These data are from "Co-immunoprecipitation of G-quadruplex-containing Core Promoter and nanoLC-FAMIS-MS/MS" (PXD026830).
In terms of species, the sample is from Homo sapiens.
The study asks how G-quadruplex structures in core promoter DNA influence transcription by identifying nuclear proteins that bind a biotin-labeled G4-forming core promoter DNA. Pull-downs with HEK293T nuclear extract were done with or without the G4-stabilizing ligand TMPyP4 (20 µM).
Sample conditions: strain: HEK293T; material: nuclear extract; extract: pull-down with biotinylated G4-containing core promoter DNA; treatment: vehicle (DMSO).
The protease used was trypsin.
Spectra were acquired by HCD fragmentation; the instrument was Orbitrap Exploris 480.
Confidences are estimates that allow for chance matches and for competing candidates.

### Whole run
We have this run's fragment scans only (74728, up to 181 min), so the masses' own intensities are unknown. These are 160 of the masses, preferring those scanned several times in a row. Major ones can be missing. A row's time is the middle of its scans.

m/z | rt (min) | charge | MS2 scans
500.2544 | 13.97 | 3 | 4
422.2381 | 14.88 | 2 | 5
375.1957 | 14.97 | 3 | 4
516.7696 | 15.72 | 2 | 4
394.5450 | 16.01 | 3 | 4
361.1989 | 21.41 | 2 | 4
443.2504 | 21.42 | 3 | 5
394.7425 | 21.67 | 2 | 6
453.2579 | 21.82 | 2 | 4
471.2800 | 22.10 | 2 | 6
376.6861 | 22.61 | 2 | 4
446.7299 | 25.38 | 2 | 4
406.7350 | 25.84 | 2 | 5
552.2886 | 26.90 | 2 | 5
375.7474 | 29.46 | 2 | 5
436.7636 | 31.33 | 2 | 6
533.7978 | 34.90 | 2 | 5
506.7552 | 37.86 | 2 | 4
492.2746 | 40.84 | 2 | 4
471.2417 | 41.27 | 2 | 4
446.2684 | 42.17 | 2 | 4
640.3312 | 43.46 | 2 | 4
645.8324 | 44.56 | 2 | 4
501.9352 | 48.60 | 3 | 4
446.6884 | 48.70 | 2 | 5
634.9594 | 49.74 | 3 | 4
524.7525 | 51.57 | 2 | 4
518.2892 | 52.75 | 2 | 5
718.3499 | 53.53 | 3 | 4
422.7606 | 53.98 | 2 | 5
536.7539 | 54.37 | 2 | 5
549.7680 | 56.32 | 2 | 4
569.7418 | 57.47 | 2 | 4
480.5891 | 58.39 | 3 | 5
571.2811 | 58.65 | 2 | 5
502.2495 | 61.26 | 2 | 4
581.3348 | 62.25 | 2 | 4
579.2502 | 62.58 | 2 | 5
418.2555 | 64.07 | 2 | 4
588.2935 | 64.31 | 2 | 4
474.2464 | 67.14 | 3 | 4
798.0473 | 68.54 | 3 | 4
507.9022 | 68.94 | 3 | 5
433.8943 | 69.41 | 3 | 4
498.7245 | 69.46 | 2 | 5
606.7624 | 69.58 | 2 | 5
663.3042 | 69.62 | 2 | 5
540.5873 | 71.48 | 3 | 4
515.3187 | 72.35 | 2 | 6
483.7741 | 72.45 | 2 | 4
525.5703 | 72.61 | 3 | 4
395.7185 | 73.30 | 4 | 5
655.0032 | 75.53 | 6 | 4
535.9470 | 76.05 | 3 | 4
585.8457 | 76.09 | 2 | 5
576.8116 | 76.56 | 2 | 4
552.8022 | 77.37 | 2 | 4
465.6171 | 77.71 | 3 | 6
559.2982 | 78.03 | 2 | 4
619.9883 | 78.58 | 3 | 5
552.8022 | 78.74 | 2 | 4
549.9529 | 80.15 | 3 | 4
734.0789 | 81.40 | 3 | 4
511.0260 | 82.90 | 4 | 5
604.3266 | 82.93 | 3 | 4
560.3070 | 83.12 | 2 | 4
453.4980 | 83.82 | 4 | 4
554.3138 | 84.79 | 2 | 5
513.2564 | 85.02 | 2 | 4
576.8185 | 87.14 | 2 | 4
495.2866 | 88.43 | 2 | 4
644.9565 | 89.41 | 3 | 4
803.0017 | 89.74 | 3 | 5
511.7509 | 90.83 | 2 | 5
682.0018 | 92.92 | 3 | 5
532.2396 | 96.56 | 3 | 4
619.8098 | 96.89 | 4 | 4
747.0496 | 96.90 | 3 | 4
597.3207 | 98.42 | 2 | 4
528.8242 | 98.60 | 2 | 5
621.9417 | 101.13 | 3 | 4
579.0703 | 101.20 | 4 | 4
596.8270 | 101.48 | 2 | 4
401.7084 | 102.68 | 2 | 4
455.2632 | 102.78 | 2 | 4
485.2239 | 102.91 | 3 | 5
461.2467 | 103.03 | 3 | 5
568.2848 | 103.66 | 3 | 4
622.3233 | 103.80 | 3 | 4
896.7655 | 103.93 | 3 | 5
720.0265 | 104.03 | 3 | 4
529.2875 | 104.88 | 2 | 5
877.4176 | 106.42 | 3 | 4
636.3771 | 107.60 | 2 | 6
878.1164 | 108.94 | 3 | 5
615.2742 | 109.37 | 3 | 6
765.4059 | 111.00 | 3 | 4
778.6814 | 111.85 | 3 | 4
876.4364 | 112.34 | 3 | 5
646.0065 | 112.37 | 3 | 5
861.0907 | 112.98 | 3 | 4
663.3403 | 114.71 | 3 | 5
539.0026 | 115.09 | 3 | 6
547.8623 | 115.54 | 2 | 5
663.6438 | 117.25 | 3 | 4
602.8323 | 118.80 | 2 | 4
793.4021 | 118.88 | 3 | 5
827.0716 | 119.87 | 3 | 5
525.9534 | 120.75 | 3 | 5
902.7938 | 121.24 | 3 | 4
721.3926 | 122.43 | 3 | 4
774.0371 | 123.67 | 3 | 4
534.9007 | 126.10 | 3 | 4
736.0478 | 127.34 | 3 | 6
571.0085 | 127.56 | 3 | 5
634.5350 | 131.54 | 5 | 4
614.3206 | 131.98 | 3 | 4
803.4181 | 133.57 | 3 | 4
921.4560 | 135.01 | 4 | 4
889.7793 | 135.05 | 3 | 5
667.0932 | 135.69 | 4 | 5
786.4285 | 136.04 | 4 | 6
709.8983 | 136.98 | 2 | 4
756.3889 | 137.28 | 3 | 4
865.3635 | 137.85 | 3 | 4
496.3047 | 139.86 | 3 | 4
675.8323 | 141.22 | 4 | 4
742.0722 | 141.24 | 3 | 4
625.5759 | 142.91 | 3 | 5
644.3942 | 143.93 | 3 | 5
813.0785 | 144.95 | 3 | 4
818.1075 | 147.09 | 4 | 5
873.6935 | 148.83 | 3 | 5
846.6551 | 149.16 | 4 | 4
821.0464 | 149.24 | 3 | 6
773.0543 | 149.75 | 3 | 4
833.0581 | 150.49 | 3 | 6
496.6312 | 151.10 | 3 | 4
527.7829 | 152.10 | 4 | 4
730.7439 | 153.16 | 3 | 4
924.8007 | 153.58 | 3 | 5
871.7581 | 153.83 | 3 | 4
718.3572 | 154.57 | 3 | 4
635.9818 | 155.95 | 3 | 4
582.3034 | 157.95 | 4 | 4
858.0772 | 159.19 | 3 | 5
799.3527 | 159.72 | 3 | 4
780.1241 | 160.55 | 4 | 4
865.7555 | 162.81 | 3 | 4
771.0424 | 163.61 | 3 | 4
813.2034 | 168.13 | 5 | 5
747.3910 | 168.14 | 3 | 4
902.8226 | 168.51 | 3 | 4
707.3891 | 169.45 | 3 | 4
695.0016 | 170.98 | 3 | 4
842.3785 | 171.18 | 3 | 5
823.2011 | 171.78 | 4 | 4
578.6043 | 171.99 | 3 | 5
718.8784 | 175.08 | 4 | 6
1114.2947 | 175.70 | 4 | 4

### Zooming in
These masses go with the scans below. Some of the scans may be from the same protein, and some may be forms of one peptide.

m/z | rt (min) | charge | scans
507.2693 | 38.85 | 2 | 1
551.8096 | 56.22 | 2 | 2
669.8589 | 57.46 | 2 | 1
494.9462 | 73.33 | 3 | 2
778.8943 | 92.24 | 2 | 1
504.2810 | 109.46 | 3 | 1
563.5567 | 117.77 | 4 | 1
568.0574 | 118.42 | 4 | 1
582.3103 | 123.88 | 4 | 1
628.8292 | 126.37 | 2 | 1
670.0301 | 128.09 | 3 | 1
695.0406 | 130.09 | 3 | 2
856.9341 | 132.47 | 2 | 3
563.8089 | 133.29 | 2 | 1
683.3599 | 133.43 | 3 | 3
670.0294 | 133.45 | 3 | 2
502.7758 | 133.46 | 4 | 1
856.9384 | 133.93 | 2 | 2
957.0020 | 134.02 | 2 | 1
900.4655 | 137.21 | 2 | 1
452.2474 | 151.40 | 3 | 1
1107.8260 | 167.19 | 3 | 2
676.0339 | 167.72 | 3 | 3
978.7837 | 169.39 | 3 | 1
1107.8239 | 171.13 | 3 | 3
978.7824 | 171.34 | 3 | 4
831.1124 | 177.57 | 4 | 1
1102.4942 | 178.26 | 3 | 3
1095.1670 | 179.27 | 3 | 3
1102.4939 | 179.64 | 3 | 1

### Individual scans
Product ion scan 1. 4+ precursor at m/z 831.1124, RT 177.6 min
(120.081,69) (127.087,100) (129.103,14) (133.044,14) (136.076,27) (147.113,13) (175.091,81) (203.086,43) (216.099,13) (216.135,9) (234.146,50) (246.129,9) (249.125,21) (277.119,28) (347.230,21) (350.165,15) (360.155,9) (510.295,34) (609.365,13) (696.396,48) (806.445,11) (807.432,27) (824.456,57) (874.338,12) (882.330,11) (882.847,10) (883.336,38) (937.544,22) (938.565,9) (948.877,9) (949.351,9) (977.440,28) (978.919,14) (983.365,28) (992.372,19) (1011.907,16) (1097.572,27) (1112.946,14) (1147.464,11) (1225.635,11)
Top hit: AMFESQSEDELTPFDMSIQC[Carbamidomethyl]IQSVYISK plus a calcium ion in place of two protons (+37.947 Da), site not determined
Assignment confidence: 0.40
Other possibilities: anything else, 0.60
Explained peaks:
mz,ion
120.08,imm F
129.10,y1-H2O
133.04,imm C(cam)
136.08,imm Y
147.11,y1
175.09,a2
203.09,b2
216.10,internal-SQ
216.14,y2-H2O
234.15,y2
249.13,internal-FE-CO
277.12,internal-FE
347.23,y3
510.30,y4
609.37,y5
696.40,y6
806.45,y7-H2O
807.43,y7-NH3
824.46,y7
937.54,y8
977.44,y16^2
1097.57,y9
1225.64,y10

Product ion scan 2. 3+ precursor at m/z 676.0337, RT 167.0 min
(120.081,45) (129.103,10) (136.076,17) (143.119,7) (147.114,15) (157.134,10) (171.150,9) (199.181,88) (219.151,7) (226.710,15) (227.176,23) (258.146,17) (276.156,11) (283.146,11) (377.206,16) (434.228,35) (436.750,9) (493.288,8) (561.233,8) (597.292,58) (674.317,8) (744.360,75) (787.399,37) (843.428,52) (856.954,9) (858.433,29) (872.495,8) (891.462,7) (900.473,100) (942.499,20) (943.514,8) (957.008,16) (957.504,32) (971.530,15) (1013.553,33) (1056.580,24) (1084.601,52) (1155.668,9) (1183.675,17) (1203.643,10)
Top hit: IISSDRDLLAVVFYGTEK
Assignment confidence: 0.99
Other possibilities: none close
Explained peaks:
mz,ion
120.08,imm F
129.10,y1-H2O
136.08,imm Y
147.11,y1
199.18,a2
227.18,b2
258.15,y2-H2O
276.16,y2
377.21,y3
434.23,y4
597.29,y5
744.36,y6
787.40,b7
843.43,y7
856.95,y15^2
891.46,y16-H2O^2
900.47,b8
942.50,y8
957.01,y17^2
957.50,y17^2 M+1
1013.55,precursor^2
1084.60,b10
1183.68,b11

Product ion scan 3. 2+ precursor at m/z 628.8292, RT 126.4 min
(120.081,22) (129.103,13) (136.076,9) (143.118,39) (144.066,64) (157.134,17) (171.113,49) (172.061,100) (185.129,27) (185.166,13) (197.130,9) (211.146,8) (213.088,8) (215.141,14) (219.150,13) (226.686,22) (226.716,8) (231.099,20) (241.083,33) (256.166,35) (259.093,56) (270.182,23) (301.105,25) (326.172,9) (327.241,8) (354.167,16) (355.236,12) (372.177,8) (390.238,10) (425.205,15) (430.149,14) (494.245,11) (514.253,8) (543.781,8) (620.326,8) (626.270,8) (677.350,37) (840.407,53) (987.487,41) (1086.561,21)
Top hit: AVVFYGTEKDK
Assignment confidence: 0.99
Other possibilities: none close
Explained peaks:
mz,ion
120.08,imm F
129.10,y1-H2O
136.08,imm Y
143.12,a2
171.11,b2
270.18,b3
390.24,y3
494.25,y8^2
543.78,y9^2
620.33,y5
677.35,y6
840.41,y7
987.49,y8
1086.56,y9

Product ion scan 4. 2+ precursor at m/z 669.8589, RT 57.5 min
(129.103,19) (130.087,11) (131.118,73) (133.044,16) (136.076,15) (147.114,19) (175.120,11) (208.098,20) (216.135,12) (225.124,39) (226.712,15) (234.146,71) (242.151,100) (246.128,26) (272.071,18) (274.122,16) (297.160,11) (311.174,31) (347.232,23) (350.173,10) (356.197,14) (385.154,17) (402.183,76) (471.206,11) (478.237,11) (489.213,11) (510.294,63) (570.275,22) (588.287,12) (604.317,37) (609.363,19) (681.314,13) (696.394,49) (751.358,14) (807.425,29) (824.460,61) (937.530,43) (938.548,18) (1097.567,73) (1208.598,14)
Top hit: IQC[Carbamidomethyl]IQSVYISK
Assignment confidence: 0.99
Other possibilities: none close
Explained peaks:
mz,ion
129.10,y1-H2O
130.09,y1-NH3
133.04,imm C(cam)
136.08,imm Y
147.11,y1
216.14,y2-H2O
225.12,b2-NH3
234.15,y2
242.15,b2
246.13,internal-C[Carbamidomethyl]I-CO
274.12,internal-C[Carbamidomethyl]I
347.23,y3
350.17,internal-SVY
385.15,b3-NH3
402.18,b3
489.21,internal-C[Carbamidomethyl]IQS
510.29,y4
604.32,y10-H2O^2
609.36,y5
696.39,y6
807.43,y7-NH3
824.46,y7
937.53,y8
1097.57,y9
1208.60,y10-NH3

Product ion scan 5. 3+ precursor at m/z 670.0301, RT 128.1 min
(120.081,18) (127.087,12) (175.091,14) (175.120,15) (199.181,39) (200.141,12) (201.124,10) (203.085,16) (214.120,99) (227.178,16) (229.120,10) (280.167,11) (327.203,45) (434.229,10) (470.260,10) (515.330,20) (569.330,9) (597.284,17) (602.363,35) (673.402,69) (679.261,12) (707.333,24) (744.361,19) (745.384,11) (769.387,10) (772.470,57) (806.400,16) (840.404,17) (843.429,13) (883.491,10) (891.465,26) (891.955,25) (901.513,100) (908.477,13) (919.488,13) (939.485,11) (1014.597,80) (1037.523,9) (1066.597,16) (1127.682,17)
Top hit: IIS[Dehydrated]SDRDLLAVVFYGTEK
Assignment confidence: 0.10
Other possibilities: IISS[Dehydrated]DRDLLAVVFYGTEK, 0.10; IISSD[Dehydrated]RDLLAVVFYGTEK, 0.10; IISSDRD[Dehydrated]LLAVVFYGTEK, 0.10; anything else, 0.60
The fragments leave the site open.
Explained peaks under the best match:
mz,ion
120.08,imm F
199.18,a2
227.18,b2
434.23,y4
597.28,y5
744.36,y6
769.39,b7
843.43,y7
891.47,y16^2
939.49,y17-NH3^2
1066.60,b10

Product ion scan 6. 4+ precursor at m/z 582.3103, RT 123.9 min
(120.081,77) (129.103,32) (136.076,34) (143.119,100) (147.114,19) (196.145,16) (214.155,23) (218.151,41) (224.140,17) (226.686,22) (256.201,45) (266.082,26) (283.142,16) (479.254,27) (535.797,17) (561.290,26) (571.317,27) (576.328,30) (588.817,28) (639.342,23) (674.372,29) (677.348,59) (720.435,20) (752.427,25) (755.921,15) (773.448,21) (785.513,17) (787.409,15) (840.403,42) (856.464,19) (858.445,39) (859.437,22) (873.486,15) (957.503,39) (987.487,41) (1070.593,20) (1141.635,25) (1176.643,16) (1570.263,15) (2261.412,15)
Top hit: [Carbamidomethyl]-IISSDRDLLAVVFYGTEKDK
Assignment confidence: 0.25
Other possibilities: IISSD[Carbamidomethyl]RDLLAVVFYGTEKDK, 0.05; IISSDRD[Carbamidomethyl]LLAVVFYGTEKDK, 0.05; anything else, 0.65
The fragments leave the site open.
Explained peaks under the best match:
mz,ion
120.08,imm F
129.10,y1-H2O
136.08,imm Y
143.12,a1
147.11,y1
256.20,a2
479.25,b8^2
535.80,b9^2
571.32,b10^2
677.35,y6
840.40,y7
957.50,b8
987.49,y8
1070.59,b9
1141.64,b10

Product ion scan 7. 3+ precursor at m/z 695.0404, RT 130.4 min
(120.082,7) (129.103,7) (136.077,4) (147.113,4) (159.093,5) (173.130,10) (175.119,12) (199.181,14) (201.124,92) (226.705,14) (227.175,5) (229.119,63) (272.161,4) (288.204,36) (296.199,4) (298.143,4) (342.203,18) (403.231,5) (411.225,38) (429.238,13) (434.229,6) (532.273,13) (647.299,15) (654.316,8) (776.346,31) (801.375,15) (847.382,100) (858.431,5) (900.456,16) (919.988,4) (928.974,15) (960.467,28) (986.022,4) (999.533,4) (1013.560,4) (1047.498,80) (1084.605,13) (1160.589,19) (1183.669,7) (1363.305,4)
Top hit: IISSDRDLLAVVFYGTE[Carbamidomethyl]K
Assignment confidence: 0.35
Other possibilities: anything else, 0.65
Explained peaks:
mz,ion
120.08,imm F
129.10,y1-H2O
136.08,imm Y
147.11,y1
199.18,a2
227.18,b2
296.20,b3-H2O
434.23,y3
654.32,y5
801.38,y6
900.46,y7
928.97,y16^2
999.53,y8
1013.56,b9
1084.61,b10
1183.67,b11

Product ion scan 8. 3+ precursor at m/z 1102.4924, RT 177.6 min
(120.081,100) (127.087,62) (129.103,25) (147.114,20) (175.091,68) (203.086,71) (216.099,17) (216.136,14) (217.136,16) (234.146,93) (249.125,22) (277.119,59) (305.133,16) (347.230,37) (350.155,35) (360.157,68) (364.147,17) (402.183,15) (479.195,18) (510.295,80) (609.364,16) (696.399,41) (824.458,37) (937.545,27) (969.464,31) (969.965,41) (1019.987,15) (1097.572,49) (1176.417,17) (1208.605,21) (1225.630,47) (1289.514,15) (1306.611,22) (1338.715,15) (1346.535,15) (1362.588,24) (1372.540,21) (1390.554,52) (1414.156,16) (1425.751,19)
Compared with scan 4, this peptide measures about 1966.75 Da heavier. The peaks in common include that scan's y2, y3, y4, y5, y6, y7, y8 and y9.
Top hit: AMFESQSEDELTPFDMSIQC[Carbamidomethyl]IQSVYISK with a sodium ion in place of a proton (+21.982 Da); the site is not settled
Assignment confidence: 0.90
Other possibilities: none close
Explained peaks:
mz,ion
120.08,imm F
129.10,y1-H2O
147.11,y1
175.09,a2
203.09,b2
216.10,internal-SQ
216.14,y2-H2O
234.15,y2
249.13,internal-FE-CO
277.12,internal-FE
347.23,y3
350.16,b3
360.16,internal-PFD
402.18,internal-IQC[Carbamidomethyl]
479.20,b4
510.30,y4
609.36,y5
696.40,y6
824.46,y7
937.55,y8
1097.57,y9
1176.42,b10
1208.61,y10-NH3
1225.63,y10
1289.51,b11
1306.61,y22^2
1338.72,y11
1372.54,b12-H2O
1390.55,b12
1414.16,y24^2
1425.75,y12

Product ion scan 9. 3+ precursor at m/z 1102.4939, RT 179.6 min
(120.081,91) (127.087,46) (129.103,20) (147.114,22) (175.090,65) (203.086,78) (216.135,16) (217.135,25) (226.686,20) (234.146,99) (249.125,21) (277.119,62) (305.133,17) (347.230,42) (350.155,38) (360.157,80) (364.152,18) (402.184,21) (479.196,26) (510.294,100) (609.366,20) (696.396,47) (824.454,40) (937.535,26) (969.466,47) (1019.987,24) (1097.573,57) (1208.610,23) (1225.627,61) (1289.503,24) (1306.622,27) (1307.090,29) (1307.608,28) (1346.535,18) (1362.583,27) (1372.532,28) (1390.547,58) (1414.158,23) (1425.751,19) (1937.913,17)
The same precursor as scan 8, but 2 min later. The peaks in common include that scan's y5, y6, y7, y8, y9, y10, y12 and y24^2.
Top hit: AMFESQSEDELTPFDMSIQC[Carbamidomethyl]IQSVYISK + a sodium ion in place of a proton (+21.982 Da) (site open)
Assignment confidence: 0.90
Other possibilities: none close
Explained peaks:
mz,ion
120.08,imm F
129.10,y1-H2O
147.11,y1
175.09,a2
203.09,b2
216.14,y2-H2O
234.15,y2
249.13,internal-FE-CO
277.12,internal-FE
347.23,y3
350.16,b3
360.16,internal-PFD
364.15,internal-FES
402.18,internal-IQC[Carbamidomethyl]
479.20,b4
510.29,y4
609.37,y5
696.40,y6
824.45,y7
937.54,y8
1097.57,y9
1208.61,y10-NH3
1225.63,y10
1289.50,b11
1372.53,b12-H2O
1390.55,b12
1414.16,y24^2
1425.75,y12

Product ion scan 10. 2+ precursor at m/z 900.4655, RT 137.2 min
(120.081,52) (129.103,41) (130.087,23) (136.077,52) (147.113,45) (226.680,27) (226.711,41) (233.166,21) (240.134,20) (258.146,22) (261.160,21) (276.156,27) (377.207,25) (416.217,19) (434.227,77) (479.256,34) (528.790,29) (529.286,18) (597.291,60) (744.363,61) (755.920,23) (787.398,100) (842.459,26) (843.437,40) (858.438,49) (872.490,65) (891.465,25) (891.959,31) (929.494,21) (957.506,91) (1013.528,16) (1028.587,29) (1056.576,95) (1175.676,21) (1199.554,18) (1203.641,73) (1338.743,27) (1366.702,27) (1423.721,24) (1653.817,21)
Relative to scan 2, this peptide measures about 226.16 Da lighter. The peaks in common include scan 2's y1, y2, y3, y4, y5, y6 and y7. Moved by the same mass: scan 2's b10 to 858.44 (b8 here), b11 to 957.51 (b9 here).
Top hit: SSDRDLLAVVFYGTEK
Assignment confidence: 0.99
Other possibilities: none close
Explained peaks:
mz,ion
120.08,imm F
129.10,y1-H2O
130.09,y1-NH3
136.08,imm Y
147.11,y1
258.15,y2-H2O
276.16,y2
377.21,y3
416.22,y4-H2O
434.23,y4
479.26,b9^2
528.79,b10^2
597.29,y5
744.36,y6
755.92,y13^2
787.40,b7
843.44,y7
858.44,b8
891.47,precursor-H2O^2
891.96,precursor-NH3^2
957.51,b9
1013.53,y9
1056.58,b10
1203.64,b11
1366.70,b12
1423.72,b13
1653.82,b15

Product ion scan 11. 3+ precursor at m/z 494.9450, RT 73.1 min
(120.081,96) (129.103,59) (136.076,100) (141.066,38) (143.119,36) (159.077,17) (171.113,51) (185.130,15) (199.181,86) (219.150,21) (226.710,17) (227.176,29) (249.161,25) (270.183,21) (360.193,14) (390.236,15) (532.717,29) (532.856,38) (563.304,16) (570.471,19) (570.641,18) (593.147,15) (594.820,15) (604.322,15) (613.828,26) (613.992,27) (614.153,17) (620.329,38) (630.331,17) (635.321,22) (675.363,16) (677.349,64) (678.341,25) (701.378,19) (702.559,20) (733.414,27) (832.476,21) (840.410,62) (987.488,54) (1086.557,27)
Compared with scan 3, this peptide measures about 226.17 Da heavier. The peaks in common include that scan's y3, y5, y6, y7, y8 and y9.
Top hit: LLAVVFYGTEKDK
Assignment confidence: 0.99
Other possibilities: none close
Explained peaks:
mz,ion
120.08,imm F
129.10,y1-H2O
136.08,imm Y
141.07,internal-GT-H2O
143.12,internal-AV-CO
159.08,internal-GT
171.11,internal-AV
185.13,internal-LA
199.18,a2
227.18,b2
270.18,internal-AVV
390.24,y3
620.33,y5
677.35,y6
840.41,y7
987.49,y8
1086.56,y9

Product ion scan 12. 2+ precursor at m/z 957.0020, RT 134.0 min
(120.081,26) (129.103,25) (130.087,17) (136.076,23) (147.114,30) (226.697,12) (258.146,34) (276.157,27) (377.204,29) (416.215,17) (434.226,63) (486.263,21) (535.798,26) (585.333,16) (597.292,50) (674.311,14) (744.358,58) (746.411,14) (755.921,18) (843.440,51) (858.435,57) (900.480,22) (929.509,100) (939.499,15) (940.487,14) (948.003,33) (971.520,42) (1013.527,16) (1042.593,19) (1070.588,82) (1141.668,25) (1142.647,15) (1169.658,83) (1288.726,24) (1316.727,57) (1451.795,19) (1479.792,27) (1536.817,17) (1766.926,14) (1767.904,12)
Relative to scan 10, this peptide measures about 113.07 Da heavier. Recurring here: scan 10's y1, y2, y3, y4, y5, y6, y9 and y13^2. Shifted by that mass, divided by the ion's charge: that scan's b7 to 900.48 (b8 here), b8 to 971.52 (b9 here), b9 to 1070.59 (b10 here), b9^2 to 535.80 (b10^2 here), b10 to 1169.66 (b11 here).
Top hit: ISSDRDLLAVVFYGTEK
Assignment confidence: 0.99
Other possibilities: none close
Explained peaks:
mz,ion
120.08,imm F
129.10,y1-H2O
130.09,y1-NH3
136.08,imm Y
147.11,y1
258.15,y2-H2O
276.16,y2
377.20,y3
416.22,y4-H2O
434.23,y4
486.26,b9^2
535.80,b10^2
585.33,b11^2
597.29,y5
674.31,b6
744.36,y6
755.92,y13^2
900.48,b8
948.00,precursor-H2O^2
971.52,b9
1013.53,y9
1042.59,a10
1070.59,b10
1141.67,a11
1169.66,b11
1288.73,a12
1316.73,b12
1451.80,a13
1479.79,b13
1536.82,b14

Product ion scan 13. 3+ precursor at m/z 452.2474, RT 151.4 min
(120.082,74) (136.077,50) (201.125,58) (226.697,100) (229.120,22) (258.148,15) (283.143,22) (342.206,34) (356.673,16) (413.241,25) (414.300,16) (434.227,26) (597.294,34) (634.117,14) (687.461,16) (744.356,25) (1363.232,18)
Against scan 10, the neutral mass is about 445.20 Da lighter. The peaks in common include that scan's y4, y5 and y6. Shifted by that mass: scan 10's b7 to 342.21 (b3 here), b8 to 413.24 (b4 here).
Top hit: DLLAVVFYGTEK
Assignment confidence: 0.99
Other possibilities: none close
Explained peaks:
mz,ion
120.08,imm F
136.08,imm Y
201.13,a2
229.12,b2
258.15,y2-H2O
342.21,b3
413.24,b4
434.23,y4
597.29,y5
744.36,y6

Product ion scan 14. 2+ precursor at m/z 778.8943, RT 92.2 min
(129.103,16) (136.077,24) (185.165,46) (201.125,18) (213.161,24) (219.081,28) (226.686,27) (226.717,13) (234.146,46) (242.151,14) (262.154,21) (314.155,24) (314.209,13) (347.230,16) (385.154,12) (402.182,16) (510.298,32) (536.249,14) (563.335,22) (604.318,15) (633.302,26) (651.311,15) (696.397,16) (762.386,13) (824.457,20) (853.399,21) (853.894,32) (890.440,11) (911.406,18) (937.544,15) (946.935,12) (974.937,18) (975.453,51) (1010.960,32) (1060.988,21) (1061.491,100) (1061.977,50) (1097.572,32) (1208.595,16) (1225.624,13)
Against scan 4, the neutral mass is about 218.07 Da heavier. Recurring here: that scan's y2, y3, y4, y6, y7, y8 and y9.
Top hit: MSIQC[Carbamidomethyl]IQSVYISK
Assignment confidence: 0.99
Other possibilities: none close
Explained peaks:
mz,ion
129.10,y1-H2O
136.08,imm Y
219.08,b2
234.15,y2
314.16,b3-H2O
347.23,y3
402.18,internal-IQC[Carbamidomethyl]
510.30,y4
604.32,y10-H2O^2
696.40,y6
824.46,y7
937.54,y8
1097.57,y9
1208.60,y10-NH3
1225.62,y10

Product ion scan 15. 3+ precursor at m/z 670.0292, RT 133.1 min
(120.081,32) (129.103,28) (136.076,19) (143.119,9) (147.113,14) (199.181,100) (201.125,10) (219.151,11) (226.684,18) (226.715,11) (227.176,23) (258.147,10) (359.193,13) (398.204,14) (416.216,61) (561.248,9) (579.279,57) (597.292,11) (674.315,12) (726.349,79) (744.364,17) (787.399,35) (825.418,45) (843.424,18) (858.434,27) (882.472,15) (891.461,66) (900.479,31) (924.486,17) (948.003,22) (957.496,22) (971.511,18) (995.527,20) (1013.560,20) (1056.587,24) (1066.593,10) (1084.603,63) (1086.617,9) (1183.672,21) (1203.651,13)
Top hit: unassigned

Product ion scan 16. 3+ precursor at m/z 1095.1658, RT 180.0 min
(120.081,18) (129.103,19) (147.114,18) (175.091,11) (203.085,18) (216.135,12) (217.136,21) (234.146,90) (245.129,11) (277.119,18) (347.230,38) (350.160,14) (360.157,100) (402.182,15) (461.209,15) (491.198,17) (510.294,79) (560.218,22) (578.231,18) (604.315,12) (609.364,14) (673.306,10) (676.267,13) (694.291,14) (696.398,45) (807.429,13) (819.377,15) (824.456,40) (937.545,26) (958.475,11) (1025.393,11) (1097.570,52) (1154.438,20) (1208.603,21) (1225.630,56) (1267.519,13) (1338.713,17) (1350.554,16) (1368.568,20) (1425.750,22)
Against scan 8, the neutral mass is about 21.98 Da lighter. The peaks in common include that scan's y5, y6, y7, y8, y9, y10, y11 and y12. Moved by the same mass: that scan's b10 to 1154.44, b11 to 1267.52, b12 to 1368.57.
Top hit: AMFESQSEDELTPFDMSIQC[Carbamidomethyl]IQSVYISK
Assignment confidence: 0.99
Other possibilities: none close
Explained peaks:
mz,ion
120.08,imm F
129.10,y1-H2O
147.11,y1
175.09,a2
203.09,b2
216.14,y2-H2O
217.14,internal-PF-CO
234.15,y2
245.13,internal-PF
277.12,internal-FE
347.23,y3
360.16,internal-PFD
402.18,internal-IQC[Carbamidomethyl]
461.21,internal-TPFD
491.20,internal-PFDM
510.29,y4
578.23,internal-PFDMS
604.32,y10-H2O^2
609.36,y5
694.29,b6
696.40,y6
807.43,y7-NH3
824.46,y7
937.55,y8
958.48,y16^2
1025.39,b9
1097.57,y9
1154.44,b10
1208.60,y10-NH3
1225.63,y10
1267.52,b11
1338.71,y11
1350.55,b12-H2O
1368.57,b12
1425.75,y12

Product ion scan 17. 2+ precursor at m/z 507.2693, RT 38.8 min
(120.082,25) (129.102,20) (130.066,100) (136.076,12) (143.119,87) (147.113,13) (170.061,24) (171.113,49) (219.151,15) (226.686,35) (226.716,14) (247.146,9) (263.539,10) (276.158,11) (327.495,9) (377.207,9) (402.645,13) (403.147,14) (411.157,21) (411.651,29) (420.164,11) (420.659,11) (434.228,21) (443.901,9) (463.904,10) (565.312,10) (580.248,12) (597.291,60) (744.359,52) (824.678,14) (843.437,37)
Against scan 3, this peptide measures about 243.12 Da lighter. Shared peaks include scan 3's b2. Moved by the same mass: that scan's y3 to 147.11 (y1 here), y5 to 377.21 (y3 here), y6 to 434.23 (y4 here), y7 to 597.29 (y5 here), y8 to 744.36 (y6 here).
Top hit: AVVFYGTEK
Assignment confidence: 0.99
Other possibilities: none close
Explained peaks:
mz,ion
120.08,imm F
129.10,y1-H2O
136.08,imm Y
143.12,a2
147.11,y1
171.11,b2
219.15,internal-VF-CO
247.15,internal-VF
276.16,y2
377.21,y3
434.23,y4
597.29,y5
744.36,y6
843.44,y7

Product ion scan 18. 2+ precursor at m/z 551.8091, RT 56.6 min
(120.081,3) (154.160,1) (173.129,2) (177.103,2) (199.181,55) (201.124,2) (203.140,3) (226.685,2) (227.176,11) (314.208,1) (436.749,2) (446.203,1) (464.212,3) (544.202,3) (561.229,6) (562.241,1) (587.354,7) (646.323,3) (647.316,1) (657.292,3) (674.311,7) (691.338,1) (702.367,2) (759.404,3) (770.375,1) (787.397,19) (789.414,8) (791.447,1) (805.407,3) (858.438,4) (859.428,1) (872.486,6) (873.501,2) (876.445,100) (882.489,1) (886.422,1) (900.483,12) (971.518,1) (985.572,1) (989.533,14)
Against scan 2, this peptide measures about 923.48 Da lighter. The peaks in common include that scan's b2, b7 and b8.
Top hit: IISSDRDLLA
Assignment confidence: 0.99
Other possibilities: none close
Explained peaks:
mz,ion
173.13,internal-IS-CO
199.18,a2
201.12,internal-IS
203.14,y2
227.18,b2
314.21,b3
446.20,internal-SSDR
587.35,y5
759.40,a7
770.38,b7-NH3
787.40,b7
789.41,y7
858.44,y8-H2O
872.49,a8
876.45,y8
900.48,b8
971.52,y9-H2O
989.53,y9

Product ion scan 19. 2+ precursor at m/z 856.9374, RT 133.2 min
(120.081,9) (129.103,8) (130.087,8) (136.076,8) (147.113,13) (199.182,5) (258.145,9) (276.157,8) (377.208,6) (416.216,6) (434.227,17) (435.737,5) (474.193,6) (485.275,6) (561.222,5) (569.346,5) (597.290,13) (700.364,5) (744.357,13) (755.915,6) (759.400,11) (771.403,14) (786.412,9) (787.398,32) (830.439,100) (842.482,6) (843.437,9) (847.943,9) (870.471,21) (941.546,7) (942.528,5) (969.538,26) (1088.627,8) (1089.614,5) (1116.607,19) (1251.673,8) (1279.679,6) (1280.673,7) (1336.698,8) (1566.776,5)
Compared with scan 10, this peptide measures about 87.06 Da lighter. The peaks in common include that scan's y1, y2, y3, y4, y5, y6, y7 and y13^2. Moved by the same mass, divided by the ion's charge: scan 10's b9^2 to 435.74 (b8^2 here), b10 to 969.54 (b9 here), b10^2 to 485.28 (b9^2 here), b11 to 1116.61 (b10 here), b15 to 1566.78 (b14 here).
Top hit: SDRDLLAVVFYGTEK
Assignment confidence: 0.90
Other possibilities: none close
Explained peaks:
mz,ion
120.08,imm F
129.10,y1-H2O
130.09,y1-NH3
136.08,imm Y
147.11,y1
258.15,y2-H2O
276.16,y2
377.21,y3
416.22,y4-H2O
434.23,y4
435.74,b8^2
474.19,b4
485.28,b9^2
597.29,y5
700.36,b6
744.36,y6
755.92,y13^2
771.40,b7
843.44,y7
847.94,precursor-H2O^2
870.47,b8
941.55,a9
969.54,b9
1116.61,b10
1251.67,a11
1279.68,b11
1280.67,b11 M+1
1336.70,b12
1566.78,b14

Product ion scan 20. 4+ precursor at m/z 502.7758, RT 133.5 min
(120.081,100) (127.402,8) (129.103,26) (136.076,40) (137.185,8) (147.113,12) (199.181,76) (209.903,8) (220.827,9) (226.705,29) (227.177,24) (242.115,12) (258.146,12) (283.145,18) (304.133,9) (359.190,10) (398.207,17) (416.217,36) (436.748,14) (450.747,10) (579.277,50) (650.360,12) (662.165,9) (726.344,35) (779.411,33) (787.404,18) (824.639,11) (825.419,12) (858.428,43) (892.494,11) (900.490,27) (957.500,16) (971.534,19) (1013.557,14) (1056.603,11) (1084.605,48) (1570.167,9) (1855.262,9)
Compared with scan 2, the neutral mass is about 18.01 Da lighter. The peaks in common include that scan's b2, b7, b8, b10 and y1. Shifted by that mass: scan 2's y3 to 359.19, y4 to 416.22, y5 to 579.28, y6 to 726.34, y7 to 825.42.
Top hit: IISSDRDLLAVVFYGT[Dehydrated]EK
Assignment confidence: 0.65
Other possibilities: IISSDRDLLAVVFYGTE[Dehydrated]K, 0.25
The fragments leave the site open.
Explained peaks under the best match:
mz,ion
120.08,imm F
129.10,y1-H2O
136.08,imm Y
147.11,y1
199.18,a2
227.18,b2
258.15,y2-H2O
304.13,internal-YGT[Dehydrated]
359.19,y3
398.21,y4-H2O
416.22,y4
450.75,b8^2
579.28,y5
726.34,y6
787.40,b7
825.42,y7
900.49,b8
1013.56,b9
1084.61,b10

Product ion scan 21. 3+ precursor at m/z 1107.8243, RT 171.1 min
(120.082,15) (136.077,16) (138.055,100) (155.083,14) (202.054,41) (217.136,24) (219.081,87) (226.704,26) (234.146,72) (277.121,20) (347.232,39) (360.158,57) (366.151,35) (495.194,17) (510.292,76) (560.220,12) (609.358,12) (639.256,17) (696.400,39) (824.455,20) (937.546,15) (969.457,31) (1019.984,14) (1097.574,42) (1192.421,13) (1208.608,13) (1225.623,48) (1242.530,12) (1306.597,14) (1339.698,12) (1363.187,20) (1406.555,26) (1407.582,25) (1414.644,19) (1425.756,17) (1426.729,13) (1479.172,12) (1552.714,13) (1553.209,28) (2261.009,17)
Compared with scan 9, this peptide measures about 15.99 Da heavier. The peaks in common include that scan's y4, y5, y6, y7, y8, y9, y10 and y12. Shifted by that mass: scan 9's b2 to 219.08, b3 to 366.15, b4 to 495.19.
Top hit: AM[Oxidation]FESQSEDELTPFDMSIQC[Carbamidomethyl]IQSVYISK + a sodium ion in place of a proton (+21.982 Da) (site open)
Assignment confidence: 0.90
Other possibilities: none close
Explained peaks:
mz,ion
120.08,imm F
136.08,imm Y
155.08,b2-CH4SO
219.08,b2
234.15,y2
277.12,internal-FE
347.23,y3
366.15,b3
495.19,b4
510.29,y4
609.36,y5
696.40,y6
824.46,y7
937.55,y8
969.46,y16^2
1019.98,y17^2
1097.57,y9
1208.61,y10-NH3
1225.62,y10
1306.60,y22^2
1425.76,y12

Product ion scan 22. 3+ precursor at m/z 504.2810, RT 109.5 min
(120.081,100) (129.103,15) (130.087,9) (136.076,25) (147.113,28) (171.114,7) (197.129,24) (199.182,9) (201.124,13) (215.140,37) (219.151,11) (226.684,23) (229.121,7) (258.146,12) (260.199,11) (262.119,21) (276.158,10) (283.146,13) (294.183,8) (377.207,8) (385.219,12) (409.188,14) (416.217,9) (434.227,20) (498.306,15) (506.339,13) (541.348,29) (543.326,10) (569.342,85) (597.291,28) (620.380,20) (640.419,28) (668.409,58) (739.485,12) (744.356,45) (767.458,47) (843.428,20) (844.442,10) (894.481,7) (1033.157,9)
Relative to scan 13, this peptide measures about 156.10 Da heavier. Recurring here: scan 13's y4, y5 and y6. Moved by the same mass: scan 13's b2 to 385.22 (b3 here), b3 to 498.31 (b4 here), b4 to 569.34 (b5 here).
Top hit: RDLLAVVFYGTEK
Assignment confidence: 0.99
Other possibilities: none close
Explained peaks:
mz,ion
120.08,imm F
129.10,y1-H2O
130.09,y1-NH3
136.08,imm Y
147.11,y1
171.11,internal-AV
201.12,internal-DL-CO
229.12,internal-DL
258.15,y2-H2O
276.16,y2
377.21,y3
385.22,b3
416.22,y4-H2O
434.23,y4
498.31,b4
541.35,a5
569.34,b5
597.29,y5
640.42,a6
668.41,b6
744.36,y6
843.43,y7

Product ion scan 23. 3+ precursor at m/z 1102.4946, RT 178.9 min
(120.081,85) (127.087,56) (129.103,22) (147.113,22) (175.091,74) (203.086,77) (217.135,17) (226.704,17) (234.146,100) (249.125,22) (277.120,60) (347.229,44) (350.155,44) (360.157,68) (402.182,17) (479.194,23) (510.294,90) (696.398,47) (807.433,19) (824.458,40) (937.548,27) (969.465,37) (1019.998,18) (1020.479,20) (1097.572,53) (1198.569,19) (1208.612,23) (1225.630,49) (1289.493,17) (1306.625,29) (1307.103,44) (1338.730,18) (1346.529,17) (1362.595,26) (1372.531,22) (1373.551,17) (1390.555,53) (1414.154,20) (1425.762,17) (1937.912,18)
The same precursor as scan 9. A modification may sit on another residue here, which would move the fragments between the two sites. The peaks in common include scan 9's y4, y6, y7, y8, y9, y10, y12 and y24^2.
Top hit: AMFESQSEDELTPFDMSIQC[Carbamidomethyl]IQSVYISK with a sodium ion in place of a proton (+21.982 Da); the site is not settled
Assignment confidence: 0.90
Other possibilities: none close
Explained peaks:
mz,ion
120.08,imm F
129.10,y1-H2O
147.11,y1
175.09,a2
203.09,b2
234.15,y2
249.13,internal-FE-CO
277.12,internal-FE
347.23,y3
350.16,b3
402.18,internal-IQC[Carbamidomethyl]
479.19,b4
510.29,y4
696.40,y6
807.43,y7-NH3
824.46,y7
937.55,y8
969.47,y16^2
1020.00,y17^2
1097.57,y9
1198.57,y20^2
1208.61,y10-NH3
1225.63,y10
1306.63,y22^2
1338.73,y11
1414.15,y24^2
1425.76,y12
1937.91,y16

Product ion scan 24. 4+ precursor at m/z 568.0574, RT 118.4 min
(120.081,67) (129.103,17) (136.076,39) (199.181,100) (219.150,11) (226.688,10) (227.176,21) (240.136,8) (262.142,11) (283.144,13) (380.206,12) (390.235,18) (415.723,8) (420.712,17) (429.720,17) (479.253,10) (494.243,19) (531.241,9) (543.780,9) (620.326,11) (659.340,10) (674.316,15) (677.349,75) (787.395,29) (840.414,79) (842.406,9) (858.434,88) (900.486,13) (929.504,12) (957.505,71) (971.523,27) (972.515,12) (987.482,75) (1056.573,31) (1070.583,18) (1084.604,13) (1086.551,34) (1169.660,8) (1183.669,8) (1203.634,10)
Compared with scan 2, the neutral mass is about 243.12 Da heavier. Shared peaks include that scan's b2, b7, b8, b10 and b11. Moved by the same mass: scan 2's y1 to 390.24 (y3 here), y3 to 620.33 (y5 here), y4 to 677.35 (y6 here), y5 to 840.41 (y7 here), y6 to 987.48 (y8 here).
Top hit: IISSDRDLLAVVFYGTEKDK
Assignment confidence: 0.99
Other possibilities: none close
Explained peaks:
mz,ion
120.08,imm F
129.10,y1-H2O
136.08,imm Y
199.18,a2
227.18,b2
262.14,y2
390.24,y3
420.71,y7^2
494.24,y8^2
543.78,y9^2
620.33,y5
659.34,y6-H2O
677.35,y6
787.40,b7
840.41,y7
900.49,b8
987.48,y8
1084.60,b10
1086.55,y9
1183.67,b11

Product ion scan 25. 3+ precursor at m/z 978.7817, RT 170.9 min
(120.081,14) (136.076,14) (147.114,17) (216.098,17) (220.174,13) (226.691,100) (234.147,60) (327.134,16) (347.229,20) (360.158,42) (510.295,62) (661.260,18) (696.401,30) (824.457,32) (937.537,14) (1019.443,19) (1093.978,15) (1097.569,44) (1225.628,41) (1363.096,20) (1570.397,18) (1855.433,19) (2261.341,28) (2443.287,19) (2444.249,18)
Relative to scan 16, the neutral mass is about 349.15 Da lighter. Shared peaks include scan 16's y2, y3, y4, y6, y7, y8, y9 and y10.
Top hit: ESQSEDELTPFDMSIQC[Carbamidomethyl]IQSVYISK
Assignment confidence: 0.90
Other possibilities: none close
Explained peaks:
mz,ion
120.08,imm F
136.08,imm Y
147.11,y1
216.10,internal-SQ
234.15,y2
327.13,b3-H2O
347.23,y3
360.16,internal-PFD
510.30,y4
696.40,y6
824.46,y7
937.54,y8
1097.57,y9
1225.63,y10

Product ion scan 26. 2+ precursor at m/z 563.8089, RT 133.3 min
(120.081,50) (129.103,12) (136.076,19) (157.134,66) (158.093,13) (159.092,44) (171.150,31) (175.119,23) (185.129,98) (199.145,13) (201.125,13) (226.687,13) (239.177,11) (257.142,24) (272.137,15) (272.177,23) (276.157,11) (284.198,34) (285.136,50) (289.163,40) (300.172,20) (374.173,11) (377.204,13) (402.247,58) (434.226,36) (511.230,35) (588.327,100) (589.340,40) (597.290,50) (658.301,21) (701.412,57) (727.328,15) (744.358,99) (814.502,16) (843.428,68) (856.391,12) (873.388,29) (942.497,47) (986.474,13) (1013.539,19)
Relative to scan 17, the neutral mass is about 113.08 Da heavier. Shared peaks include scan 17's y2, y3, y4, y5, y6 and y7. Moved by the same mass: scan 17's b2 to 284.20 (b3 here).
Top hit: LAVVFYGTEK
Assignment confidence: 0.99
Other possibilities: none close
Explained peaks:
mz,ion
120.08,imm F
129.10,y1-H2O
136.08,imm Y
157.13,a2
171.15,internal-VV-CO
185.13,b2
199.15,internal-VV
276.16,y2
284.20,b3
377.20,y3
434.23,y4
597.29,y5
727.33,y6-NH3
744.36,y6
843.43,y7
942.50,y8
1013.54,y9

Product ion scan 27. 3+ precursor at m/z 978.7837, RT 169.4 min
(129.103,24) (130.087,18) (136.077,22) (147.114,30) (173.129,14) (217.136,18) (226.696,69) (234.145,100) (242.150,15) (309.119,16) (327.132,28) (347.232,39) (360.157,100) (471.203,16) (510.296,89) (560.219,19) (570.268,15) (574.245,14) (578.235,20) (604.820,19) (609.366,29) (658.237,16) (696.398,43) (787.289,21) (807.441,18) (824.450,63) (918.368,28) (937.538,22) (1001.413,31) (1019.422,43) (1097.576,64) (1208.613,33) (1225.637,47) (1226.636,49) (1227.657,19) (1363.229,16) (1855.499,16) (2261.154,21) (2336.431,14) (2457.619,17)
The same precursor as scan 25. The peaks in common include that scan's y2, y3, y4, y6, y7, y8, y9 and y10.
Top hit: ESQSEDELTPFDMSIQC[Carbamidomethyl]IQSVYISK
Assignment confidence: 0.99
Other possibilities: none close
Explained peaks:
mz,ion
129.10,y1-H2O
130.09,y1-NH3
136.08,imm Y
147.11,y1
234.15,y2
242.15,internal-IQ
327.13,b3-H2O
347.23,y3
360.16,internal-PFD
510.30,y4
578.24,internal-PFDMS
609.37,y5
658.24,b6-H2O
696.40,y6
787.29,b7-H2O
824.45,y7
918.37,b8
937.54,y8
1001.41,b9-H2O
1019.42,b9
1097.58,y9
1208.61,y10-NH3
1225.64,y10
1226.64,y10 M+1

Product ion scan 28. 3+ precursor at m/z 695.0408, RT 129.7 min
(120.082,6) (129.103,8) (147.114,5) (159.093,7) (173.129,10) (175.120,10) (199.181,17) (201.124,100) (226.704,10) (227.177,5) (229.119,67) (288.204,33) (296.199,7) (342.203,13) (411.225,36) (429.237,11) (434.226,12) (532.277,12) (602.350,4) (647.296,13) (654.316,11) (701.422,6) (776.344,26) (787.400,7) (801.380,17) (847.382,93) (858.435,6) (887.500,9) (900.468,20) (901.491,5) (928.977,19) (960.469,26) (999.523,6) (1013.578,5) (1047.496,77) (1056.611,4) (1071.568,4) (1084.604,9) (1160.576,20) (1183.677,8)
Compared with scan 2, this peptide measures about 57.02 Da heavier. The peaks in common include scan 2's b2, b7, b10, b11 and y1. Shifted by that mass: scan 2's y3 to 434.23, y5 to 654.32, y6 to 801.38, y8 to 999.52.
Top hit: IISSDRDLLAVVFYGTE[Carbamidomethyl]K
Assignment confidence: 0.70
Other possibilities: anything else, 0.30
Explained peaks:
mz,ion
120.08,imm F
129.10,y1-H2O
147.11,y1
199.18,a2
227.18,b2
296.20,b3-H2O
342.20,internal-DLL
434.23,y3
654.32,y5
787.40,b7
801.38,y6
928.98,y16^2
999.52,y8
1013.58,b9
1056.61,a10
1084.60,b10
1183.68,b11

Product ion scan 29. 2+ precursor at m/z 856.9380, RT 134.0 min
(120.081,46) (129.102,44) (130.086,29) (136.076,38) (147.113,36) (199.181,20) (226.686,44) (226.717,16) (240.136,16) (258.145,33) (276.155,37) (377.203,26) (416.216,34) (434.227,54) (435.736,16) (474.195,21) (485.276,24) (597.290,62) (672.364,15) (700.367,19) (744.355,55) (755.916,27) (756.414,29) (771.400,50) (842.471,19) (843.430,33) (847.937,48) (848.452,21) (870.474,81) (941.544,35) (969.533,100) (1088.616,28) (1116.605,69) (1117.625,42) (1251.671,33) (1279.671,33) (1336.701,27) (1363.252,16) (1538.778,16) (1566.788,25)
The same precursor as scan 19. Recurring here: that scan's y1, y2, y3, y4, y5, y6, y7 and y13^2.
Top hit: SDRDLLAVVFYGTEK
Assignment confidence: 0.90
Other possibilities: none close
Explained peaks:
mz,ion
120.08,imm F
129.10,y1-H2O
130.09,y1-NH3
136.08,imm Y
147.11,y1
258.15,y2-H2O
276.16,y2
377.20,y3
416.22,y4-H2O
434.23,y4
435.74,b8^2
474.20,b4
485.28,b9^2
597.29,y5
700.37,b6
744.36,y6
755.92,y13^2
756.41,y13^2 M+1
771.40,b7
842.47,a8
843.43,y7
847.94,precursor-H2O^2
870.47,b8
941.54,a9
969.53,b9
1088.62,a10
1116.61,b10
1251.67,a11
1279.67,b11
1336.70,b12
1566.79,b14

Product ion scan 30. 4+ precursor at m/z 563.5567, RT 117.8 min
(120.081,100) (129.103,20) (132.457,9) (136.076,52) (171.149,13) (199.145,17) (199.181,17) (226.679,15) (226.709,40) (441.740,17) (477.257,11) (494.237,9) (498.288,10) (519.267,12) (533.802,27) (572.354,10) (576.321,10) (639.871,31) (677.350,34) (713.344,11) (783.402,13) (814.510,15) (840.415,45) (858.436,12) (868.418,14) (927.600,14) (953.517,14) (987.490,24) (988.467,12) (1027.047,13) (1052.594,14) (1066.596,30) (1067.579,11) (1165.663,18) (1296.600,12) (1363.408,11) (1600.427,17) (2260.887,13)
Top hit: IISS[Dehydrated]DRDLLAVVFYGTEKDK
Assignment confidence: 0.10
Other possibilities: IIS[Dehydrated]SDRDLLAVVFYGTEKDK, 0.10; IISSD[Dehydrated]RDLLAVVFYGTEKDK, 0.10; IISSDRD[Dehydrated]LLAVVFYGTEKDK, 0.10; anything else, 0.60
The fragments leave the site open.
Explained peaks under the best match:
mz,ion
120.08,imm F
129.10,y1-H2O
136.08,imm Y
171.15,internal-VV-CO
199.15,internal-VV
199.18,a2
441.74,b8^2
498.29,b9^2
533.80,b10^2
677.35,y6
840.42,y7
987.49,y8
1066.60,b10
1165.66,b11

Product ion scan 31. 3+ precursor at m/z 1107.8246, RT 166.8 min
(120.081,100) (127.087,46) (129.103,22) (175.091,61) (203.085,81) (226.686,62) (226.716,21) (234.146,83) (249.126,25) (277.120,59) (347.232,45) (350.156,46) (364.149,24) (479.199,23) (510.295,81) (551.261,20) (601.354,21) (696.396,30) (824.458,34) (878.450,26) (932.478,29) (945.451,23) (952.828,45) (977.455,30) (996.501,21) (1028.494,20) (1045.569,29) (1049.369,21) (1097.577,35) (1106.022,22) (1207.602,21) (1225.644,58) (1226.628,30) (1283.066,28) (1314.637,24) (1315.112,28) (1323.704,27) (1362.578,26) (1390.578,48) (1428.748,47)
Top hit: AMFESQSEDELTPFDM[Oxidation]SIQC[Carbamidomethyl]IQSVYISK with a sodium ion in place of a proton (+21.982 Da); the site is not settled
Assignment confidence: 0.40
Other possibilities: anything else, 0.60
Explained peaks:
mz,ion
120.08,imm F
129.10,y1-H2O
175.09,a2
203.09,b2
234.15,y2
249.13,internal-FE-CO
277.12,internal-FE
347.23,y3
350.16,b3
479.20,b4
510.30,y4
696.40,y6
824.46,y7
977.46,y16^2
1097.58,y9
1225.64,y10

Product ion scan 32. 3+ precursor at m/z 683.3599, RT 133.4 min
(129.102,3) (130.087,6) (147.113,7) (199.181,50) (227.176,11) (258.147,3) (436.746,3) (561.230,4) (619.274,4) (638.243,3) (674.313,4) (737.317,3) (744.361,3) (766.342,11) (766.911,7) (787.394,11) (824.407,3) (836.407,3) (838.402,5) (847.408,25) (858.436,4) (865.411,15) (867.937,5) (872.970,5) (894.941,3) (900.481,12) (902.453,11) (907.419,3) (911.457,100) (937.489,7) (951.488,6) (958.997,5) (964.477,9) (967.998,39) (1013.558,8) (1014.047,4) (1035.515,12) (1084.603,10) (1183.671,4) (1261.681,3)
Relative to scan 2, the neutral mass is about 21.98 Da heavier. Shared peaks include that scan's b2, b7, b8, b10, b11 and y1. Moved by the same mass, divided by the ion's charge: scan 2's y5 to 619.27, y6 to 766.34, y7 to 865.41, y8 to 964.48, y15^2 to 867.94.
Top hit: IISSDRDLLAVVFYGTEK with a sodium ion in place of a proton (+21.982 Da); the site is not settled
Assignment confidence: 0.90
Other possibilities: none close
Explained peaks:
mz,ion
129.10,y1-H2O
130.09,y1-NH3
147.11,y1
199.18,a2
227.18,b2
619.27,y5
766.34,y6
766.91,y13^2
787.39,b7
865.41,y7
867.94,y15^2
900.48,b8
902.45,y16-H2O^2
911.46,y16^2
951.49,b17^2
959.00,y17-H2O^2
964.48,y8
968.00,y17^2
1013.56,b9
1035.52,y9
1084.60,b10
1183.67,b11
1261.68,y11

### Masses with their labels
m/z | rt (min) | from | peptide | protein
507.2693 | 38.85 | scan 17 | AVVFYGTEK | XRCC6
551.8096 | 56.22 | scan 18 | IISSDRDLLA | XRCC6
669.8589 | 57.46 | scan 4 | IQC[Carbamidomethyl]IQSVYISK | XRCC6
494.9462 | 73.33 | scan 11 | LLAVVFYGTEKDK | XRCC6
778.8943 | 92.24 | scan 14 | MSIQC[Carbamidomethyl]IQSVYISK | XRCC6
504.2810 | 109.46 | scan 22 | RDLLAVVFYGTEK | XRCC6
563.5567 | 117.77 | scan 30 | IISS[Dehydrated]DRDLLAVVFYGTEKDK (only a guess) | XRCC6, if the peptide is right
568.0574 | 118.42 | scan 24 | IISSDRDLLAVVFYGTEKDK | XRCC6
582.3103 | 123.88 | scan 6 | [Carbamidomethyl]-IISSDRDLLAVVFYGTEKDK (only a guess) | XRCC6, if the peptide is right
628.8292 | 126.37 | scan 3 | AVVFYGTEKDK | XRCC6
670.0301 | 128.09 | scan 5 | IIS[Dehydrated]SDRDLLAVVFYGTEK (only a guess) | XRCC6, if the peptide is right
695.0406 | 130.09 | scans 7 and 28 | IISSDRDLLAVVFYGTE[Carbamidomethyl]K (uncertain) | XRCC6, if the peptide is right
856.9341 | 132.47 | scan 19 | SDRDLLAVVFYGTEK | XRCC6
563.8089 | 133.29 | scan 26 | LAVVFYGTEK | XRCC6
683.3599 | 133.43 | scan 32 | IISSDRDLLAVVFYGTEK + a sodium ion in place of a proton (+21.982 Da) (site open) | XRCC6
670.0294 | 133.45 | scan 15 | unknown | -
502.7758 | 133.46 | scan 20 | IISSDRDLLAVVFYGT[Dehydrated]EK (site uncertain) | XRCC6
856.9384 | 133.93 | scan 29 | SDRDLLAVVFYGTEK | XRCC6
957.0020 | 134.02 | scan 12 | ISSDRDLLAVVFYGTEK | XRCC6
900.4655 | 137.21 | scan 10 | SSDRDLLAVVFYGTEK | XRCC6
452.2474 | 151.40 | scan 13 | DLLAVVFYGTEK | XRCC6
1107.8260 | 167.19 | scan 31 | AMFESQSEDELTPFDM[Oxidation]SIQC[Carbamidomethyl]IQSVYISK and a sodium ion in place of a proton (+21.982 Da), position not fixed by the fragments (only a guess) | XRCC6, if the peptide is right
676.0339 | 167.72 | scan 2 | IISSDRDLLAVVFYGTEK | XRCC6
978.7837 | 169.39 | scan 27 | ESQSEDELTPFDMSIQC[Carbamidomethyl]IQSVYISK | XRCC6
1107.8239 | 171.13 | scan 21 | AM[Oxidation]FESQSEDELTPFDMSIQC[Carbamidomethyl]IQSVYISK, carrying a sodium ion in place of a proton (+21.982 Da) at an undetermined site | XRCC6
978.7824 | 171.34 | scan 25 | ESQSEDELTPFDMSIQC[Carbamidomethyl]IQSVYISK | XRCC6
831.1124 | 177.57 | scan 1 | AMFESQSEDELTPFDMSIQC[Carbamidomethyl]IQSVYISK with a calcium ion in place of two protons (+37.947 Da) (unlocalised) (only a guess) | XRCC6, if the peptide is right
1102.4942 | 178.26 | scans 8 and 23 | AMFESQSEDELTPFDMSIQC[Carbamidomethyl]IQSVYISK with a sodium ion in place of a proton (+21.982 Da) (unlocalised) | XRCC6
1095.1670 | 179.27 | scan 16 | AMFESQSEDELTPFDMSIQC[Carbamidomethyl]IQSVYISK | XRCC6
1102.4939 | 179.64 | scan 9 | AMFESQSEDELTPFDMSIQC[Carbamidomethyl]IQSVYISK with a sodium ion in place of a proton (+21.982 Da) (unlocalised) | XRCC6

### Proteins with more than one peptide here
- Scans 2, 3, 4, 8, 9, 10, 11, 12, 13, 14, 16, 17, 18, 19, 20, 21, 22, 23, 24, 25, 26, 27, 29 and 32: 16 peptides of X-ray repair cross-complementing protein 6 (XRCC6, P12956). These scans cover residues 47-94 of its 609 residues. Scans 1, 5, 6, 7, 28, 30 and 31 may belong here too.